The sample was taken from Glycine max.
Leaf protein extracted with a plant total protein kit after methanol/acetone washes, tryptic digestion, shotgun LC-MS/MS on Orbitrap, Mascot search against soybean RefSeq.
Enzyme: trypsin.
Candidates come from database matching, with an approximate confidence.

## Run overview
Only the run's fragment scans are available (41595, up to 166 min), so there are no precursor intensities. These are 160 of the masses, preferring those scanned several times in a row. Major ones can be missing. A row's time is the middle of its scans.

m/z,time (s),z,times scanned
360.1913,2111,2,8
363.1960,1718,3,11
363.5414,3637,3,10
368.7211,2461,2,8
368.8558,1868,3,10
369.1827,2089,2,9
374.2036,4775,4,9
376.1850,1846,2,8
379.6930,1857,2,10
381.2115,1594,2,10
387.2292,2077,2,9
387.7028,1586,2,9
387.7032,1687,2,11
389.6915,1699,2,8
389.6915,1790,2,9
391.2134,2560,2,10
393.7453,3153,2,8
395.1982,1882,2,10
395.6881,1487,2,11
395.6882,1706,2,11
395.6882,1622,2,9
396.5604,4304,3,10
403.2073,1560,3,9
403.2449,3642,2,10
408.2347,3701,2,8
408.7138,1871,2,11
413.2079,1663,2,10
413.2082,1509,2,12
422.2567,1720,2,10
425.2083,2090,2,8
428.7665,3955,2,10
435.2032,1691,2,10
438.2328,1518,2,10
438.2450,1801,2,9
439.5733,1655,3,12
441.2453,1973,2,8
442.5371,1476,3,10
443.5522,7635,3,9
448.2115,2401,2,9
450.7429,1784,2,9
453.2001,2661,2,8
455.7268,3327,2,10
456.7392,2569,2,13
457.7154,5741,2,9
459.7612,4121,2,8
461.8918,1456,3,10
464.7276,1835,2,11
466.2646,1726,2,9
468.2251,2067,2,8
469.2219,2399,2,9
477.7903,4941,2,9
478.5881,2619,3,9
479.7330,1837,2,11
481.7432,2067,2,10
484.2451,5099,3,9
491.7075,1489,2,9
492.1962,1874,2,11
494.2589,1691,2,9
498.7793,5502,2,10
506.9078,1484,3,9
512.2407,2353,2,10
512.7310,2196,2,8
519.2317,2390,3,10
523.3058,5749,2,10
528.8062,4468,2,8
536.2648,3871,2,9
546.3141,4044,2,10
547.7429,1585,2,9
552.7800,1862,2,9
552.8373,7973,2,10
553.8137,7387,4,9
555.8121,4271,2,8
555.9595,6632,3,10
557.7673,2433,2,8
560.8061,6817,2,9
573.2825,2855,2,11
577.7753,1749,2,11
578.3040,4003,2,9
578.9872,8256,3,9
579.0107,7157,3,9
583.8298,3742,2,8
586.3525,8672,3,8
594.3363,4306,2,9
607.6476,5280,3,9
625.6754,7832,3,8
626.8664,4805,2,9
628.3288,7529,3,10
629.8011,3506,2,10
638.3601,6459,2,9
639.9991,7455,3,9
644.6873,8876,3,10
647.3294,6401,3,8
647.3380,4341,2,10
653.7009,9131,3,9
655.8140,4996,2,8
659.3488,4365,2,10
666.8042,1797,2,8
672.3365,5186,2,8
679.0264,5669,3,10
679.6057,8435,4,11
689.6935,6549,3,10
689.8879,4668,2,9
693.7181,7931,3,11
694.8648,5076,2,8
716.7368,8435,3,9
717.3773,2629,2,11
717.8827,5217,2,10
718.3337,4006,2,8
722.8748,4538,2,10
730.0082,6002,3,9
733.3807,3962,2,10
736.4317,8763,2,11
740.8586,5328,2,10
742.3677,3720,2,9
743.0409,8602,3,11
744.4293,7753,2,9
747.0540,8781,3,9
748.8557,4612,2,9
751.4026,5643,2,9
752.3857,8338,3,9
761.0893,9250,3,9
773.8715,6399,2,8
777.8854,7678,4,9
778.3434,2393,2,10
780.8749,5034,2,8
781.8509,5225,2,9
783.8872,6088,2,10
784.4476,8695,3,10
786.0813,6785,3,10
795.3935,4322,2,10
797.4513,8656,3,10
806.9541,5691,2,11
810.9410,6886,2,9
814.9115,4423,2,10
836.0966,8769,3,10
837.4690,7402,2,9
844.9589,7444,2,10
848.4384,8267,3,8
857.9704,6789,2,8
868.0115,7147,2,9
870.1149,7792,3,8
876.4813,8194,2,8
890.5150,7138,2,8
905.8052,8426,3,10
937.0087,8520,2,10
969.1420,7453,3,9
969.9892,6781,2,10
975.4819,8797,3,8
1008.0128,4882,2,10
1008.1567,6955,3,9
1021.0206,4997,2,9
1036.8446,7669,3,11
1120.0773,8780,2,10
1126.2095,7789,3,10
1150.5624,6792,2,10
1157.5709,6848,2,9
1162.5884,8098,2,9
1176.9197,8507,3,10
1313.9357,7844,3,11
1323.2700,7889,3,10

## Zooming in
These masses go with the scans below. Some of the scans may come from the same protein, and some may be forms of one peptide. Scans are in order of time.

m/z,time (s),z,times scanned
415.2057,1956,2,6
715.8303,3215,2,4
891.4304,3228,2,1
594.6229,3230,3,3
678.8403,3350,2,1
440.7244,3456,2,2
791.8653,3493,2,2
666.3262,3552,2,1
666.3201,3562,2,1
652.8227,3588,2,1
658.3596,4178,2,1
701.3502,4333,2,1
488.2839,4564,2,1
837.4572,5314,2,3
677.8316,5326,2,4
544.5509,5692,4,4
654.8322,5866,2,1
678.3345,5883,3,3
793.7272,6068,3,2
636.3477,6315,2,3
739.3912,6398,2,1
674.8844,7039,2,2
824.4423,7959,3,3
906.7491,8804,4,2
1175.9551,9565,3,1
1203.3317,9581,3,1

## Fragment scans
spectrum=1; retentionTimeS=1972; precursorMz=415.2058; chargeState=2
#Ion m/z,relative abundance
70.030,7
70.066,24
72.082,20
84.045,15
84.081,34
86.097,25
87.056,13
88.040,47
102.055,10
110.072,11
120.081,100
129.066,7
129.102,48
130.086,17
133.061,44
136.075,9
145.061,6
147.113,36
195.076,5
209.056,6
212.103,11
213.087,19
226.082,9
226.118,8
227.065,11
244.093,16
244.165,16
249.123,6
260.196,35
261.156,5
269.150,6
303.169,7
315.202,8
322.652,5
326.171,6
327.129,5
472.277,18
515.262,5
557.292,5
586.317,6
Fragment annotation:
70.066 immonium P
84.045 immonium Q-NH3
84.081 immonium K-NH3
86.097 immonium L/I
87.056 immonium N
88.040 a1
129.102 y1-H2O
130.086 y1-NH3
147.113 y1
226.082 b2-H2O
227.065 b2-NH3
244.093 b2
260.196 y2
326.171 int PDI
327.129 int NPD
472.277 y4
586.317 y5
Hits:
1. DQNPDIK (75%)
2. other (25%)

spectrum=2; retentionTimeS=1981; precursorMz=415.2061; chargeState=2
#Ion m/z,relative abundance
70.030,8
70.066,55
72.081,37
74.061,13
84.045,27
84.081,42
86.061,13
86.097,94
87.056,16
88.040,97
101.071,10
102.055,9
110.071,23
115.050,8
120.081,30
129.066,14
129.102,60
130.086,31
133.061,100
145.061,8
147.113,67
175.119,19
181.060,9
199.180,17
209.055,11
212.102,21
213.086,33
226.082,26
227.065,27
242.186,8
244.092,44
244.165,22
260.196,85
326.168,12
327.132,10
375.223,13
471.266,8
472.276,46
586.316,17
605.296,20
Fragment annotation:
70.066 immonium P
84.045 immonium Q-NH3
84.081 immonium K-NH3
86.097 immonium L/I
87.056 immonium N
88.040 a1
101.071 immonium Q
129.102 y1-H2O
130.086 y1-NH3
147.113 y1
212.102 int NP
213.086 int PD
226.082 b2-H2O
227.065 b2-NH3
242.186 y2-H2O
244.092 b2
260.196 y2
326.168 int PDI
327.132 int NPD
375.223 y3
472.276 y4
586.316 y5
Hits:
1. DQNPDIK (90%)

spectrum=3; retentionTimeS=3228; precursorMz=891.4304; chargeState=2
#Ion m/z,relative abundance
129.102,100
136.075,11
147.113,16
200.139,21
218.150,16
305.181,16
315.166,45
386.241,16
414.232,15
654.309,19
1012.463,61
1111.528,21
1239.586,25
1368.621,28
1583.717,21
Fragment annotation:
129.102 y1-H2O
136.075 immonium Y
147.113 y1
200.139 b2
218.150 y2
305.181 y3
315.166 b3
386.241 a4
414.232 b4
654.309 y6
1012.463 y9
1111.528 y10
1239.586 y11
1368.621 y12
Hits:
1. AKDVEQVTEQGEYSAK (99%)

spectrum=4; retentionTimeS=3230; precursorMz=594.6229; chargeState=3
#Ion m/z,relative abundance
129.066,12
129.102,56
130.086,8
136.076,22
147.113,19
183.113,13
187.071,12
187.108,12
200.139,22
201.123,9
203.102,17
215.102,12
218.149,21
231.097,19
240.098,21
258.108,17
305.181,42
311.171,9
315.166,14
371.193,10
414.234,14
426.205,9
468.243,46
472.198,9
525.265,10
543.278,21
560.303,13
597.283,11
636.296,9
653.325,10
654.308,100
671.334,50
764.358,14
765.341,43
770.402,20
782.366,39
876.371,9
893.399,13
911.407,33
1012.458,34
Same neutral mass as scan 3, at another charge and at about the same time. The peaks in common include that scan's b2, b3, b4, y1, y2, y3, y6 and y9.
Fragment annotation:
129.102 y1-H2O
130.086 y1-NH3
136.076 immonium Y
147.113 y1
183.113 b2-NH3
187.071 int GE
187.108 int DV-CO
200.139 b2
201.123 y2-NH3
203.102 int TE-CO
215.102 int DV
218.149 y2
231.097 int TE
240.098 int EQ-H2O
258.108 int EQ
305.181 y3
315.166 b3
414.234 b4
468.243 y4
525.265 b5-H2O
543.278 b5
597.283 y5
636.296 y6-H2O
653.325 b6-H2O
654.308 y6
671.334 b6
764.358 y7-H2O
765.341 y7-NH3
770.402 b7
782.366 y7
893.399 y8-H2O
911.407 y8
1012.458 y9
Hits:
1. AKDVEQVTEQGEYSAK (99%)

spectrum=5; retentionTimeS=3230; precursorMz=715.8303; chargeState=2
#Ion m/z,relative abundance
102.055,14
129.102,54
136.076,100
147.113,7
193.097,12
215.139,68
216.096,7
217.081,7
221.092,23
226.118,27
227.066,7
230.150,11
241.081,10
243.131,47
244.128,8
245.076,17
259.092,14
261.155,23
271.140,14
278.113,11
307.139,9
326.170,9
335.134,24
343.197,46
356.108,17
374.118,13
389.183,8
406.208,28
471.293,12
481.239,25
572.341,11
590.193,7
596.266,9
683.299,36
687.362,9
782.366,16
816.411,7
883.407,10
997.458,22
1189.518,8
Fragment annotation:
129.102 y1-H2O
136.076 immonium Y
147.113 y1
193.097 a2
216.096 int NT
221.092 b2
244.128 y2-NH3
261.155 y2
271.140 int GVN
278.113 b3
307.139 a4
335.134 b4
406.208 y3-H2O
481.239 y4
596.266 y5
683.299 y6
782.366 y7
883.407 y8
997.458 y9
Hits:
1. YGGGVNTVSDGYNK (99%)
Another precursor seems to contribute: IEEDEEDTKPQV (2+), giving b2 243.131, y3 343.197, y4 471.293, y5 572.341, y6 687.362, y7 816.411, y10 1189.518

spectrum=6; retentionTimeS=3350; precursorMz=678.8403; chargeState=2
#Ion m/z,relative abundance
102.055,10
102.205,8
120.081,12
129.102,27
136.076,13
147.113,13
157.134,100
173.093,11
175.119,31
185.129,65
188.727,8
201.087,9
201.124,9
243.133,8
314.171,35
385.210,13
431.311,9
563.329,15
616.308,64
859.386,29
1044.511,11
Fragment annotation:
102.055 immonium E
129.102 y1-H2O
147.113 y1
157.134 a2
173.093 int EA-CO
185.129 b2
201.087 int EA
243.133 int LE
314.171 b3
385.210 b4
616.308 y6
859.386 y8
Hits:
1. ALEALNEPNGSNK (99%)

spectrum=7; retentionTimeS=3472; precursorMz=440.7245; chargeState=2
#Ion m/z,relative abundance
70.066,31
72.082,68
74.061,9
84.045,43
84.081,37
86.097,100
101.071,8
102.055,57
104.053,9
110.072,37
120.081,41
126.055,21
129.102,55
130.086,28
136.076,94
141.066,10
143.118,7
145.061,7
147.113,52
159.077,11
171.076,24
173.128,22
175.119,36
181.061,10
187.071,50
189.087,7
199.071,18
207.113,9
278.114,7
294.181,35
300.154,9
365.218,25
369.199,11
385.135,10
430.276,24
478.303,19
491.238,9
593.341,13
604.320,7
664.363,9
Fragment annotation:
84.045 immonium E-H2O
84.081 immonium K-NH3
86.097 immonium L/I
102.055 a1
120.081 immonium F
129.102 y1-H2O
130.086 y1-NH3
147.113 y1
189.087 a2
199.071 b2-H2O
294.181 y2
300.154 int GEL
365.218 y3
385.135 b4-H2O
478.303 y4
664.363 y6
Hits:
1. ESGELAFK (99%)

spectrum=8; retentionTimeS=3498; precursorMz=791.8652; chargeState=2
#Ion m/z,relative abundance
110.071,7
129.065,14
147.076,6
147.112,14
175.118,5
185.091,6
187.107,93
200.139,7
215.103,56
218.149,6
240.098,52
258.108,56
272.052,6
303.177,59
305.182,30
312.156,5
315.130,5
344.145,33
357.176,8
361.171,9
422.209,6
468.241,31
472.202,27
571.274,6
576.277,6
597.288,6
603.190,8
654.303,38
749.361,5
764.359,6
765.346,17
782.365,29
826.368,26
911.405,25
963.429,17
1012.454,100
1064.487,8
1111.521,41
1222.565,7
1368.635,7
Compared with scan 3, this peptide measures about 199.13 Da lighter. Shared peaks include scan 3's y1, y2, y3, y6, y9, y10 and y12. Shifted by that mass: that scan's b4 to 215.103 (b2 here).
Fragment annotation:
147.112 y1
187.107 a2
200.139 y2-H2O
215.103 b2
218.149 y2
240.098 int EQ-H2O
258.108 int EQ
305.182 y3
315.130 int EQG
344.145 b3
357.176 int VEQ
468.241 y4
472.202 b4
571.274 b5
597.288 y5
654.303 y6
764.359 y7-H2O
765.346 y7-NH3
782.365 y7
911.405 y8
1012.454 y9
1111.521 y10
1222.565 y11-NH3
1368.635 y12
Hits:
1. DVEQVTEQGEYSAK (99%)

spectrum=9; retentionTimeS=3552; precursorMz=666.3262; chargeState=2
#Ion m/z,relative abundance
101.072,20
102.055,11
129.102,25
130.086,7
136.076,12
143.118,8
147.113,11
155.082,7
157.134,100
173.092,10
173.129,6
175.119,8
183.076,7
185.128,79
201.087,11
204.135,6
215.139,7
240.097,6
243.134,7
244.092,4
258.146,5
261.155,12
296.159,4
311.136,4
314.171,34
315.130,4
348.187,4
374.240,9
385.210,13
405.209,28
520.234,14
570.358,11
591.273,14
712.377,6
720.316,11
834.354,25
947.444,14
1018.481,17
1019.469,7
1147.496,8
Fragment annotation:
102.055 immonium E
129.102 y1-H2O
130.086 y1-NH3
147.113 y1
157.134 a2
173.092 int EA-CO
183.076 int EA-H2O
185.128 b2
201.087 int EA
215.139 int LE-CO
243.134 int LE
244.092 int NE
261.155 y2
296.159 b3-H2O
314.171 b3
315.130 int NEA
348.187 y3
385.210 b4
405.209 y4
520.234 y5
591.273 y6
720.316 y7
834.354 y8
947.444 y9
1018.481 y10
Hits:
1. ALEALNEADGSNK (99%)

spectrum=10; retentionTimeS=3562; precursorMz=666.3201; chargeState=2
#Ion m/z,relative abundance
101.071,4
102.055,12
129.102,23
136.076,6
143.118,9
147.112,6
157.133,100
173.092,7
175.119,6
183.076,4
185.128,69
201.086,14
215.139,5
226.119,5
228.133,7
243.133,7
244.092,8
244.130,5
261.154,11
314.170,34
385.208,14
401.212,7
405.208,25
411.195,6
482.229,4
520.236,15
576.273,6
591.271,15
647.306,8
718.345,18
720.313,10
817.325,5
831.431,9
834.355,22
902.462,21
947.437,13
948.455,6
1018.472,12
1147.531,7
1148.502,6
The same precursor as scan 9 and at about the same time. Shared peaks include that scan's y2, y4, y5, y6, y7, y8, y9 and y10.
Fragment annotation:
102.055 immonium E
129.102 y1-H2O
147.112 y1
157.133 a2
173.092 int EA-CO
183.076 int EA-H2O
185.128 b2
201.086 int EA
215.139 int LE-CO
228.133 int LN
243.133 int LE
244.092 int NE
244.130 y2-NH3
261.154 y2
314.170 b3
385.208 b4
405.208 y4
520.236 y5
591.271 y6
720.313 y7
817.325 y8-NH3
834.355 y8
947.437 y9
1018.472 y10
Hits:
1. ALEALNEADGSNK (99%)

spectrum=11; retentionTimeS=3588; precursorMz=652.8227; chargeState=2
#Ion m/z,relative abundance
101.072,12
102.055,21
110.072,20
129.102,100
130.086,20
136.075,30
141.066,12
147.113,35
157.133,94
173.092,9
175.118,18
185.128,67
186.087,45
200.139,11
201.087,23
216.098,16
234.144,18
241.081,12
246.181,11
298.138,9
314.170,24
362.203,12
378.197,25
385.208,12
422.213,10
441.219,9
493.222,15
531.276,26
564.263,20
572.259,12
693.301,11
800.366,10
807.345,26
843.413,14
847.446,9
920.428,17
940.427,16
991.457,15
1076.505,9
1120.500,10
Fragment annotation:
102.055 immonium E
129.102 y1-H2O
130.086 y1-NH3
147.113 y1
157.133 a2
173.092 int EA-CO
185.128 b2
201.087 int EA
234.144 y2
314.170 b3
378.197 y4
385.208 b4
493.222 y5
564.263 y6
693.301 y7
807.345 y8
920.428 y9
991.457 y10
1120.500 y11
Hits:
1. ALEALNEADGSSK (99%)

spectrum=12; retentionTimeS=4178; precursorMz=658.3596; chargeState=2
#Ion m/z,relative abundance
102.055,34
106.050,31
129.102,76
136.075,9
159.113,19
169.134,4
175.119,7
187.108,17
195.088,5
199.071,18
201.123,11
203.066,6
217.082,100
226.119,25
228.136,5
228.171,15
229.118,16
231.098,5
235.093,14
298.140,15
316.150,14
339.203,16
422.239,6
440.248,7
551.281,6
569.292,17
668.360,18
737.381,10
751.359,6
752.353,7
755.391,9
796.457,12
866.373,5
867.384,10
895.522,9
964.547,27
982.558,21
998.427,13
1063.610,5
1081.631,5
Fragment annotation:
102.055 immonium E
106.050 y1
217.082 y2-H2O
228.171 b2
235.093 y2
316.150 y3-H2O
339.203 int PQL
440.248 int PQLT
569.292 int PQLTE
668.360 int PQLTEV
796.457 b7
895.522 b8
964.547 b9-H2O
982.558 b9
1063.610 b10-H2O
1081.631 b10
Hits:
1. VKPQLTEVSVES (99%)

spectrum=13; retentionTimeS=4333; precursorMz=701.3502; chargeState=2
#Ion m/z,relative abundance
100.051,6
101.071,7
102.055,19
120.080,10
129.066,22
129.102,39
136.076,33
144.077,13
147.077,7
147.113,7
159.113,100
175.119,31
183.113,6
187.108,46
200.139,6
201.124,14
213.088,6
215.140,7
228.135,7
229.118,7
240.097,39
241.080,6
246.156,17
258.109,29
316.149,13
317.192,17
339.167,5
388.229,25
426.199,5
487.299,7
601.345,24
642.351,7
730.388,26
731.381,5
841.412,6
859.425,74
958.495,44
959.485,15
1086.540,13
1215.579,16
Fragment annotation:
101.071 immonium Q
102.055 immonium E
159.113 a2
175.119 y1
187.108 b2
200.139 int QV-CO
201.124 int VE-CO
228.135 int QV
229.118 int VE
240.097 int EQ-H2O
246.156 y2
258.109 int EQ
316.149 b3
317.192 y3
388.229 y4
426.199 b4-H2O
487.299 y5
601.345 y6
730.388 y7
841.412 y8-H2O
859.425 y8
958.495 y9
Hits:
1. SVEQVEENVAAAR (99%)

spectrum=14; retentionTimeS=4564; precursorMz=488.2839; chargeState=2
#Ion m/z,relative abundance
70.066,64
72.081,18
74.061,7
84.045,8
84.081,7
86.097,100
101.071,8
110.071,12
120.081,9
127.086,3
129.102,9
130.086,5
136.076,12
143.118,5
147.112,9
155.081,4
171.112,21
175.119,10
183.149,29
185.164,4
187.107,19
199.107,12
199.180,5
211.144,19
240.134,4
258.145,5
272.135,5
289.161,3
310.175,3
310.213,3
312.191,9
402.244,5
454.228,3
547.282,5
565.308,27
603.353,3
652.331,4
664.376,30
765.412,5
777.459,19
Fragment annotation:
70.066 immonium P
72.081 immonium V
74.061 a1
86.097 immonium L/I
136.076 immonium Y
171.112 a2
175.119 y1
183.149 int PL-CO
199.107 b2
211.144 int PL
272.135 y2-NH3
289.161 y2
310.213 int PLV
312.191 b3
402.244 y3
565.308 y4
664.376 y5
777.459 y6
Hits:
1. TPLVYLNR (99%)

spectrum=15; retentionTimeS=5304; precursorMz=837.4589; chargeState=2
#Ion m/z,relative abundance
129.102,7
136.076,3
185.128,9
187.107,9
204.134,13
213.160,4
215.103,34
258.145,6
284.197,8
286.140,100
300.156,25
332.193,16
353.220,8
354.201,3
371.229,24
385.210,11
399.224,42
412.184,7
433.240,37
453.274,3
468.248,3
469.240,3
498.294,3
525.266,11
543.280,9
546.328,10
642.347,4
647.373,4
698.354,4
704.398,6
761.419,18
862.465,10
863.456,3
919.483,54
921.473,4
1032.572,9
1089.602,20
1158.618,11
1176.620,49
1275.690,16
Fragment annotation:
129.102 y1-H2O
185.128 int AL
187.107 a2
204.134 y2
213.160 int LV
215.103 b2
258.145 a3
284.197 int ALV
286.140 b3
300.156 int DAL
332.193 y4
371.229 a4
399.224 b4
433.240 y5
498.294 b5
546.328 y6
642.347 b7
647.373 y7
704.398 y8
761.419 y9
862.465 y10
919.483 y11
1032.572 y12
1089.602 y13
1158.618 y14-H2O
1176.620 y14
1275.690 y15
Hits:
1. VDALVSGIGTGGTITGAGK (99%)

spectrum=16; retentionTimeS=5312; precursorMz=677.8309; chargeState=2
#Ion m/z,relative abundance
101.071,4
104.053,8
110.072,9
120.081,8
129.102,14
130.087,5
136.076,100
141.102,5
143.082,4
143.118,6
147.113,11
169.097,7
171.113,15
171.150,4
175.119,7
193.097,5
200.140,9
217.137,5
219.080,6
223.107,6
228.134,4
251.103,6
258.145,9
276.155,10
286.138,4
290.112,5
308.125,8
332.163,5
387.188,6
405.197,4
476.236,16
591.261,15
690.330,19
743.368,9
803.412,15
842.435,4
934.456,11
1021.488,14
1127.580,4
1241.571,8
Fragment annotation:
104.053 immonium M
129.102 y1-H2O
130.087 y1-NH3
136.076 immonium Y
143.118 a2
147.113 y1
171.113 b2
219.080 int SM
223.107 int YS-CO
251.103 int YS
258.145 y2-H2O
276.155 y2
286.138 int VDA
290.112 int GYS-H2O
308.125 int GYS
332.163 int SMI
387.188 y3-H2O
405.197 y3
476.236 y4
591.261 y5
690.330 y6
803.412 y7
934.456 y8
1021.488 y9
1241.571 y11
Hits:
1. IGYSMIVDAEEK (99%)

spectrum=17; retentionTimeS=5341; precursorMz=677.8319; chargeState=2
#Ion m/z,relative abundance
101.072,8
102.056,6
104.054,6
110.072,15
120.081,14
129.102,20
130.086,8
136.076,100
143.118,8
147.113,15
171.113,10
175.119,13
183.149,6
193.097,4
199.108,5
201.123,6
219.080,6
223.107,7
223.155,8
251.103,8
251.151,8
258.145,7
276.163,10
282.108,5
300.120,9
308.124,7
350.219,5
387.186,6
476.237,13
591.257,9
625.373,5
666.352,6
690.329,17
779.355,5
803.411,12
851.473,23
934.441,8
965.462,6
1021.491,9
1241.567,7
Same precursor as scan 16 and at about the same time. Shared peaks include scan 16's y1, y4, y5, y6, y7, y8, y9 and y11.
Fragment annotation:
102.056 immonium E
104.054 immonium M
129.102 y1-H2O
130.086 y1-NH3
136.076 immonium Y
143.118 a2
147.113 y1
171.113 b2
219.080 int SM
223.107 int YS-CO
251.103 int YS
258.145 y2-H2O
308.124 int GYS
387.186 y3-H2O
476.237 y4
591.257 y5
690.329 y6
803.411 y7
934.441 y8
1021.491 y9
1241.567 y11
Hits:
1. IGYSMIVDAEEK (99%)
Another precursor seems to contribute: HIVSQTPSDLVPESHLLR (3+), giving y1 175.119, b2 251.151, b3 350.219, y5 625.373, b6 666.352, y7 851.473, b9 965.462

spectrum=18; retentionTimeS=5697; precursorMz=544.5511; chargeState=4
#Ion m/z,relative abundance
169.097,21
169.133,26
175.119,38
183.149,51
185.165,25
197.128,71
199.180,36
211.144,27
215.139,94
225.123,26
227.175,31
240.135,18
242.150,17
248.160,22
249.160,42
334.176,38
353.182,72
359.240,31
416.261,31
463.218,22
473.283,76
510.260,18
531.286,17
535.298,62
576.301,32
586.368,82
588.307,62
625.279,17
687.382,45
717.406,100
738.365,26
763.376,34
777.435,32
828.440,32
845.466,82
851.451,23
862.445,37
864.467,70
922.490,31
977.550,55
Fragment annotation:
249.160 a2
334.176 b3
535.298 y5
576.301 b5
777.435 y8
864.467 y9
977.550 y10
Hits:
1. LYGIEPVESPILSGGKPGPHK (90%)

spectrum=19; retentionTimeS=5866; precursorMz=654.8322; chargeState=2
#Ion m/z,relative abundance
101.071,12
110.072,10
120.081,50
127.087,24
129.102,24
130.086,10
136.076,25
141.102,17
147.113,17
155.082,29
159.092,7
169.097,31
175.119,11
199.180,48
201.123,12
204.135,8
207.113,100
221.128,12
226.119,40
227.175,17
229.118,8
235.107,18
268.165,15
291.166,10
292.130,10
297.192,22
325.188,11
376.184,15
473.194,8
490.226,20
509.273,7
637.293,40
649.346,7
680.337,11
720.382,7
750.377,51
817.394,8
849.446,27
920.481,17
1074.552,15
Fragment annotation:
120.081 immonium F
127.087 int GP-CO
129.102 y1-H2O
130.086 y1-NH3
141.102 int PA-CO
147.113 y1
155.082 int GP
169.097 int PA
207.113 a2
226.119 int GPA
235.107 b2
268.165 int PAV
292.130 b3
325.188 int GPAV
376.184 y3
473.194 y4-NH3
490.226 y4
509.273 y9(2+)
637.293 y5
750.377 y6
849.446 y7
920.481 y8
1074.552 y10
Hits:
1. SFGPAVIFNNDK (99%)

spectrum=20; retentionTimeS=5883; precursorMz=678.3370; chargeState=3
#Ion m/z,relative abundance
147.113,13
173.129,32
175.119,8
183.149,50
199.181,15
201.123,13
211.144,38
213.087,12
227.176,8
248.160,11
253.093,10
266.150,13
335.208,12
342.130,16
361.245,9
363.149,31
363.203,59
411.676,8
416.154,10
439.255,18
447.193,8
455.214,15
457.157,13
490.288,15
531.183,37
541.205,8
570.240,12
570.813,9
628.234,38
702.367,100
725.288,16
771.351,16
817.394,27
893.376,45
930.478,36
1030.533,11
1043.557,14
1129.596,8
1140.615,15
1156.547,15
Fragment annotation:
147.113 y1
183.149 int PL-CO
199.181 int LI-CO
211.144 int PL
213.087 int DP
227.176 int LI
248.160 y2
253.093 int HD
266.150 int PPA
342.130 int PDE
361.245 y3
363.149 b6(2+)
363.203 int PPPA
411.676 b7(2+)
416.154 b3
439.255 int PLID
447.193 b8(2+)
455.214 int PDEL
457.157 int DPDE
490.288 y4
531.183 b4
570.813 y10(2+)
628.234 b5
702.367 y6
725.288 b6
817.394 y7
893.376 b8
930.478 y8
1043.557 y9
1140.615 y10
Hits:
1. DYHDPPPAPLIDPDELTK (99%)

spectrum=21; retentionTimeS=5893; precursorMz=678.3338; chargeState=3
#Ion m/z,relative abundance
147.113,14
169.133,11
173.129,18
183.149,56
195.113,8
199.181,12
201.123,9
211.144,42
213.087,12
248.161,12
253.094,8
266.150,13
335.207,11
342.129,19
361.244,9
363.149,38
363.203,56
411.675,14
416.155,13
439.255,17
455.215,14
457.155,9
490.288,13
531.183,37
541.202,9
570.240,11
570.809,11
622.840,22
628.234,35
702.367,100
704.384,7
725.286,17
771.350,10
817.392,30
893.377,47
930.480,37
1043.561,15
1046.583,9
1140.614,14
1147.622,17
Same precursor as scan 20 and at about the same time. Recurring here: that scan's y3, y4, y6, y7, y8, y9, y10 and y10(2+).
Fragment annotation:
147.113 y1
183.149 int PL-CO
195.113 int PP
211.144 int PL
213.087 int DP
248.161 y2
253.094 int HD
266.150 int PPA
342.129 int PDE
361.244 y3
363.149 b6(2+)
363.203 int PPPA
411.675 b7(2+)
416.155 b3
439.255 int PLID
455.215 int PDEL
457.155 int DPDE
490.288 y4
531.183 b4
570.809 y10(2+)
628.234 b5
702.367 y6
725.286 b6
817.392 y7
893.377 b8
930.480 y8
1043.561 y9
1140.614 y10
Hits:
1. DYHDPPPAPLIDPDELTK (99%)

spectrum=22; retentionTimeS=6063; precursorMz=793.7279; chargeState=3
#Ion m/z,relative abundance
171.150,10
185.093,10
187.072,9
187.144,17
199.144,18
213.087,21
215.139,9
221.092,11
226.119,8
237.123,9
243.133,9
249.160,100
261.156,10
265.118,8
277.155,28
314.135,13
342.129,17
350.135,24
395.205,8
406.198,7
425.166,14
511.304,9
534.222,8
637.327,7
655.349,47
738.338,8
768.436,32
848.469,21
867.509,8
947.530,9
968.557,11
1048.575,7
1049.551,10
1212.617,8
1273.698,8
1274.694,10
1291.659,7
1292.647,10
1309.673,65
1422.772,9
Fragment annotation:
185.093 int PD-CO
187.072 int GE
213.087 int PD
215.139 int IE-CO
221.092 int YG
237.123 int TY-CO
243.133 int IE
249.160 a2
261.156 y2
265.118 int TY
277.155 b2
342.129 int PDE
350.135 int YGE
395.205 int LGSH
406.198 b3
511.304 y4
655.349 y6
768.436 y7
867.509 y8
968.557 y9
1212.617 y11
1291.659 y12-H2O
1292.647 y12-NH3
1309.673 y12
1422.772 y13
Hits:
1. YIETTYGELPDETVLGSHLNK (99%)

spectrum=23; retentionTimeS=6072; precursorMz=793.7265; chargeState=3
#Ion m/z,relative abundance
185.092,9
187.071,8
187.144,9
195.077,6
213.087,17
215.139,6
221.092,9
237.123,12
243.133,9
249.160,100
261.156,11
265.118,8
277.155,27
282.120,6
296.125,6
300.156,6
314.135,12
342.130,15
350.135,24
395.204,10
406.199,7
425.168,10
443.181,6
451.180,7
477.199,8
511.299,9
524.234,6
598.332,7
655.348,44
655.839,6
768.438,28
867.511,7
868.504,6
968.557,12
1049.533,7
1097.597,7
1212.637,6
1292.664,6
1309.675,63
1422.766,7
Same precursor as scan 22 and at about the same time. Shared peaks include scan 22's y4, y6, y7, y8, y9, y11, y12 and y13.
Fragment annotation:
185.092 int PD-CO
187.071 int GE
213.087 int PD
215.139 int IE-CO
221.092 int YG
237.123 int TY-CO
243.133 int IE
249.160 a2
261.156 y2
265.118 int TY
277.155 b2
282.120 int GSH
300.156 int GEL
342.130 int PDE
350.135 int YGE
395.204 int LGSH
406.199 b3
443.181 int PDET
451.180 int TYGE
511.299 y4
598.332 y5
655.348 y6
768.438 y7
867.511 y8
968.557 y9
1097.597 y10
1212.637 y11
1292.664 y12-NH3
1309.675 y12
1422.766 y13
Hits:
1. YIETTYGELPDETVLGSHLNK (99%)

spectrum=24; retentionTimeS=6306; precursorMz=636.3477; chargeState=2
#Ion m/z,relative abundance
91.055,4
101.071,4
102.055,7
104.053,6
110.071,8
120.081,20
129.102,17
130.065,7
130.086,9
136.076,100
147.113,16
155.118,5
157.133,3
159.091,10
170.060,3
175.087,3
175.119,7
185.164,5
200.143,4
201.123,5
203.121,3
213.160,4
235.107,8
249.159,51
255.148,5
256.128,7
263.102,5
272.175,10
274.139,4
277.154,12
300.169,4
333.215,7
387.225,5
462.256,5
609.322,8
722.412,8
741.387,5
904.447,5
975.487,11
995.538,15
Fragment annotation:
102.055 immonium E
120.081 immonium F
129.102 y1-H2O
130.086 y1-NH3
136.076 immonium Y
147.113 y1
185.164 int VL-CO
201.123 int LS
213.160 int VL
249.159 a2
256.128 int SSV-H2O
274.139 int SSV
277.154 b2
333.215 y3
387.225 int LSSV
462.256 y4
609.322 y5
722.412 y6
995.538 y9
Hits:
1. YLSSVLFESVK (99%)

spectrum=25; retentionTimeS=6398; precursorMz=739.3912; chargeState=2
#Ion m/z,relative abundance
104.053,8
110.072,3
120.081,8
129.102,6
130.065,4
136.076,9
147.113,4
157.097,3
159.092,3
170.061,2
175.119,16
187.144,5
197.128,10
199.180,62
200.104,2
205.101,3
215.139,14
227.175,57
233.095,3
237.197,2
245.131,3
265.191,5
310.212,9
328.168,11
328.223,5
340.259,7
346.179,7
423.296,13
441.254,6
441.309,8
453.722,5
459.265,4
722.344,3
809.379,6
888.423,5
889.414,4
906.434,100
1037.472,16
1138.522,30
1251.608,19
Fragment annotation:
104.053 immonium M
175.119 y1
187.144 int IT-CO
197.128 int IT-H2O
199.180 a2
205.101 int TM-CO
215.139 int IT
227.175 b2
233.095 int TM
310.212 int IIT-H2O
328.168 int ITM-H2O
328.223 int IIT
340.259 b3
346.179 int ITM
423.296 b4-H2O
441.309 b4
453.722 y8(2+)
459.265 int IITM
722.344 y6
809.379 y7
888.423 y8-H2O
889.414 y8-NH3
906.434 y8
1037.472 y9
1138.522 y10
1251.608 y11
Hits:
1. LIITMPSSMSLER (99%)

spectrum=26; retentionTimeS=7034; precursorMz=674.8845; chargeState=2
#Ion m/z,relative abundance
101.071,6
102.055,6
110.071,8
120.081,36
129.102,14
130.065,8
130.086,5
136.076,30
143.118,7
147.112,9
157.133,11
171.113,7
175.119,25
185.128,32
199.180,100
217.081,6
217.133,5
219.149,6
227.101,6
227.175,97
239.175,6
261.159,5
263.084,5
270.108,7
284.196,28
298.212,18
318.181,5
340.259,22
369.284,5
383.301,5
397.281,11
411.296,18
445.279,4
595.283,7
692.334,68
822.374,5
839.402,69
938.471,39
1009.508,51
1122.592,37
Fragment annotation:
102.055 immonium E
120.081 immonium F
143.118 int AV-CO
157.133 int IA-CO
171.113 int AV
175.119 y1
185.128 int IA
199.180 a2
227.175 b2
284.196 int IAV
298.212 int IIA
318.181 int AVF
340.259 b3
383.301 a4
397.281 int IIAV
411.296 b4
595.283 y5
692.334 y6
822.374 y7-NH3
839.402 y7
938.471 y8
1009.508 y9
1122.592 y10
Hits:
1. LIIAVFPSFGER (99%)

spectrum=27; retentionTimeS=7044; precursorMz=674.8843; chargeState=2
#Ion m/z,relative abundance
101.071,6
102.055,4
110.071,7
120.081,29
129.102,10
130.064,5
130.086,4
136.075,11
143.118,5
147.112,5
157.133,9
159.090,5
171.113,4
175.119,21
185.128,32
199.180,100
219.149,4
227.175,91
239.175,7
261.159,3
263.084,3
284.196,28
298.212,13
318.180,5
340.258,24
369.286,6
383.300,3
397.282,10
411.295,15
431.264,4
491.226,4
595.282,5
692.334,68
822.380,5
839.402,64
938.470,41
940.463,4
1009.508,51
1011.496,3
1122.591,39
Same precursor as scan 26 and at about the same time. Shared peaks include scan 26's b4, y1, y5, y6, y7, y8, y9 and y10.
Fragment annotation:
102.055 immonium E
120.081 immonium F
143.118 int AV-CO
157.133 int IA-CO
171.113 int AV
175.119 y1
185.128 int IA
199.180 a2
227.175 b2
284.196 int IAV
298.212 int IIA
318.180 int AVF
340.258 b3
383.300 a4
397.282 int IIAV
411.295 b4
431.264 int IAVF
491.226 y4-NH3
595.282 y5
692.334 y6
822.380 y7-NH3
839.402 y7
938.470 y8
1009.508 y9
1122.591 y10
Hits:
1. LIIAVFPSFGER (99%)

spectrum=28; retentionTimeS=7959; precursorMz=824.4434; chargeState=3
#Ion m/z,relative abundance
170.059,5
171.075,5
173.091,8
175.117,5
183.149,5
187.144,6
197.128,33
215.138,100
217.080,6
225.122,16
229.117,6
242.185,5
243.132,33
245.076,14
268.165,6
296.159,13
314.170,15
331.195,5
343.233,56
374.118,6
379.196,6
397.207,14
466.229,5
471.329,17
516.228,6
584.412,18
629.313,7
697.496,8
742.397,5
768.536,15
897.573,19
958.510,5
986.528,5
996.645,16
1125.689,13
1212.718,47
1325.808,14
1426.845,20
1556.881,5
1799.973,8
Fragment annotation:
173.091 int AT
197.128 int PV
215.138 a2
217.080 int SE
225.122 b2-H2O
229.117 int ID
242.185 int LK
243.132 b2
245.076 int DE
296.159 b3-H2O
314.170 b3
343.233 y3
374.118 int DEE
397.207 b4-H2O
471.329 y4
584.412 y5
697.496 y6
768.536 y7
897.573 y8
996.645 y9
1125.689 y10
1212.718 y11
1325.808 y12
1426.845 y13
1799.973 y16
Hits:
1. ELATSGIDEETLSEVEAILKPVK (99%)

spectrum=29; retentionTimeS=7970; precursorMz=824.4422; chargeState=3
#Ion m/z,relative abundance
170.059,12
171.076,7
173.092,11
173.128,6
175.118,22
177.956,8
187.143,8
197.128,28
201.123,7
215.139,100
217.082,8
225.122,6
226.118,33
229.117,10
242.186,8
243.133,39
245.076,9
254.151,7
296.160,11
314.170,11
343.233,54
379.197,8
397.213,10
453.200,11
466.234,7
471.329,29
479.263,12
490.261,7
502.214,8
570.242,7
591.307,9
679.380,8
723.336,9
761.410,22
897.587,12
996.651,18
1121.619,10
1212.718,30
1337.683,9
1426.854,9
The same precursor as scan 28 and at about the same time. Shared peaks include that scan's b2, b3, y3, y4, y8, y9, y11 and y13.
Fragment annotation:
173.092 int AT
173.128 int LS-CO
197.128 int PV
201.123 int LS
215.139 a2
217.082 int SE
225.122 b2-H2O
229.117 int ID
242.186 int LK
243.133 b2
245.076 int DE
296.160 b3-H2O
314.170 b3
343.233 y3
397.213 b4-H2O
471.329 y4
897.587 y8
996.651 y9
1212.718 y11
1426.854 y13
Hits:
1. ELATSGIDEETLSEVEAILKPVK (90%)

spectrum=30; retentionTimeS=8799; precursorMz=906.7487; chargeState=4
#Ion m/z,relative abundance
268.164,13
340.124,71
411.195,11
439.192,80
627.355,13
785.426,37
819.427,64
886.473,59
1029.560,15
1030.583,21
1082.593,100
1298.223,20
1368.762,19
Fragment annotation:
268.164 int PIG
340.124 b3
411.195 a4
439.192 b4
627.355 y6
785.426 y8
819.427 b8
886.473 y9
1029.560 b10
1082.593 y11
Hits:
1. DSHVPVLAPLPIGFAVFM[Oxidation]VHLATIPVTGTGINPAR (60%)
2. other (40%)

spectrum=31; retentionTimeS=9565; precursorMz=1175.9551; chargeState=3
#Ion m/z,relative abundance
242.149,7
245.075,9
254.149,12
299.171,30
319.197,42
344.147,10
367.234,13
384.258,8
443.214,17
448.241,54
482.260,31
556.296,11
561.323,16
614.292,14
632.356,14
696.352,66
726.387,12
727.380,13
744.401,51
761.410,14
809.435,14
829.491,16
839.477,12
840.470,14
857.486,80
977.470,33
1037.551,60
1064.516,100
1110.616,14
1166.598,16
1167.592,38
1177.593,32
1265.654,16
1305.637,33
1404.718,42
Fragment annotation:
242.149 b2
245.075 int DE
254.149 int PGV
299.171 b3
319.197 y3
344.147 int DEV
367.234 int IPGV
443.214 int LDVD
448.241 y4
482.260 int PGVLD
561.323 y5
632.356 y6
726.387 b8-H2O
727.380 b8-NH3
744.401 b8
761.410 y7
829.491 a9
839.477 b9-H2O
840.470 b9-NH3
857.486 b9
977.470 y9
1064.516 y10
1110.616 b12
1177.593 y11
1305.637 y12
1404.718 y13
Hits:
1. IQGIGAGFIPGVLDVDLLDEVVQISSEEAIETAK (90%)

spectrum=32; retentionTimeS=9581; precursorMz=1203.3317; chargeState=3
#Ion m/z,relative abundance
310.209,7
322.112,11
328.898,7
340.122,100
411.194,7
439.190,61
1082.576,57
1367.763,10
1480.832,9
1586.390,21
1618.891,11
Fragment annotation:
310.209 int PVL
322.112 b3-H2O
340.122 b3
411.194 a4
439.190 b4
1082.576 y11
1367.763 y14
1480.832 y15
Hits:
1. DSHVPVLAPLPIGFAVFMVHLATIPVTGTGINPAR (60%)
2. other (40%)

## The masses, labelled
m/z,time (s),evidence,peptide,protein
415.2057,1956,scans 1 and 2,DQNPDIK,OAS-TL1
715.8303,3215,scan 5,YGGGVNTVSDGYNK,PIP2-5
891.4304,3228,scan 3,AKDVEQVTEQGEYSAK,PIP2-5
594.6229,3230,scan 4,AKDVEQVTEQGEYSAK,PIP2-5
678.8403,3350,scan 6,ALEALNEPNGSNK,a variant or close relative of H15 domain-containing protein (I1MBW3)
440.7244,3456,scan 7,ESGELAFK,H15 domain-containing protein (I1MBW3)
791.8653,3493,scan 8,DVEQVTEQGEYSAK,PIP2-5
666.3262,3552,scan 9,ALEALNEADGSNK,H15 domain-containing protein (I1MBW3)
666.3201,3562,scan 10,ALEALNEADGSNK,H15 domain-containing protein (I1MBW3)
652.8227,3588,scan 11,ALEALNEADGSSK,a variant or close relative of H15 domain-containing protein (I1MBW3)
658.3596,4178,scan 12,VKPQLTEVSVES,H15 domain-containing protein (I1MBW3)
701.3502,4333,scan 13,SVEQVEENVAAAR,NADP-dependent oxidoreductase domain-containing protein (C6TI51)
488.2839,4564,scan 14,TPLVYLNR,OAS-TL1
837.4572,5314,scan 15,VDALVSGIGTGGTITGAGK,OAS-TL1
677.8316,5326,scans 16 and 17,IGYSMIVDAEEK,OAS-TL1
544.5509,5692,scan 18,LYGIEPVESPILSGGKPGPHK,OAS-TL1
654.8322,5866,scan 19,SFGPAVIFNNDK,PIP2-5
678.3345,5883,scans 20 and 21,DYHDPPPAPLIDPDELTK,PIP2-5
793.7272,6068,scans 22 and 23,YIETTYGELPDETVLGSHLNK,H15 domain-containing protein (I1MBW3)
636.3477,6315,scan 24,YLSSVLFESVK,OAS-TL1
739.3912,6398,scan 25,LIITMPSSMSLER,OAS-TL1
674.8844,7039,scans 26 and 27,LIIAVFPSFGER,OAS-TL1
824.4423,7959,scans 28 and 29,ELATSGIDEETLSEVEAILKPVK,NADP-dependent oxidoreductase domain-containing protein (C6TI51)
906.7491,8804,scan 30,DSHVPVLAPLPIGFAVFM[Oxidation]VHLATIPVTGTGINPAR (uncertain),"PIP2-5, if the peptide is right"
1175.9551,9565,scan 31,IQGIGAGFIPGVLDVDLLDEVVQISSEEAIETAK,OAS-TL1
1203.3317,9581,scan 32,DSHVPVLAPLPIGFAVFMVHLATIPVTGTGINPAR (uncertain),"PIP2-5, if the peptide is right"

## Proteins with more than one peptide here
- Scans 2, 14, 15, 16, 17, 18, 24, 25, 26, 27 and 31: 9 peptides of Cysteine synthase (OAS-TL1, C6TMX6). These scans cover residues 19-26, 52-63, 96-108, 176-194, 198-259 and 293-315 of its 325 residues. Scan 1 may belong here too.
- Scans 3, 4, 5, 8, 19, 20 and 21: 5 peptides of Aquaporin PIP2-5 (PIP2-5, A0A0R0H6W8). These scans cover residues 2-35, 156-169 and 234-245 of its 287 residues. Scans 30 and 32 may belong here too.
- Scans 6, 7, 9, 10, 11, 12, 22 and 23: 6 peptides of H15 domain-containing protein (LOC100802642, I1MBW3) or of its close relatives.
- Scans 13, 28 and 29: 2 peptides of NADP-dependent oxidoreductase domain-containing protein (LOC100809400, C6TI51). These scans cover residues 270-305 of its 316 residues.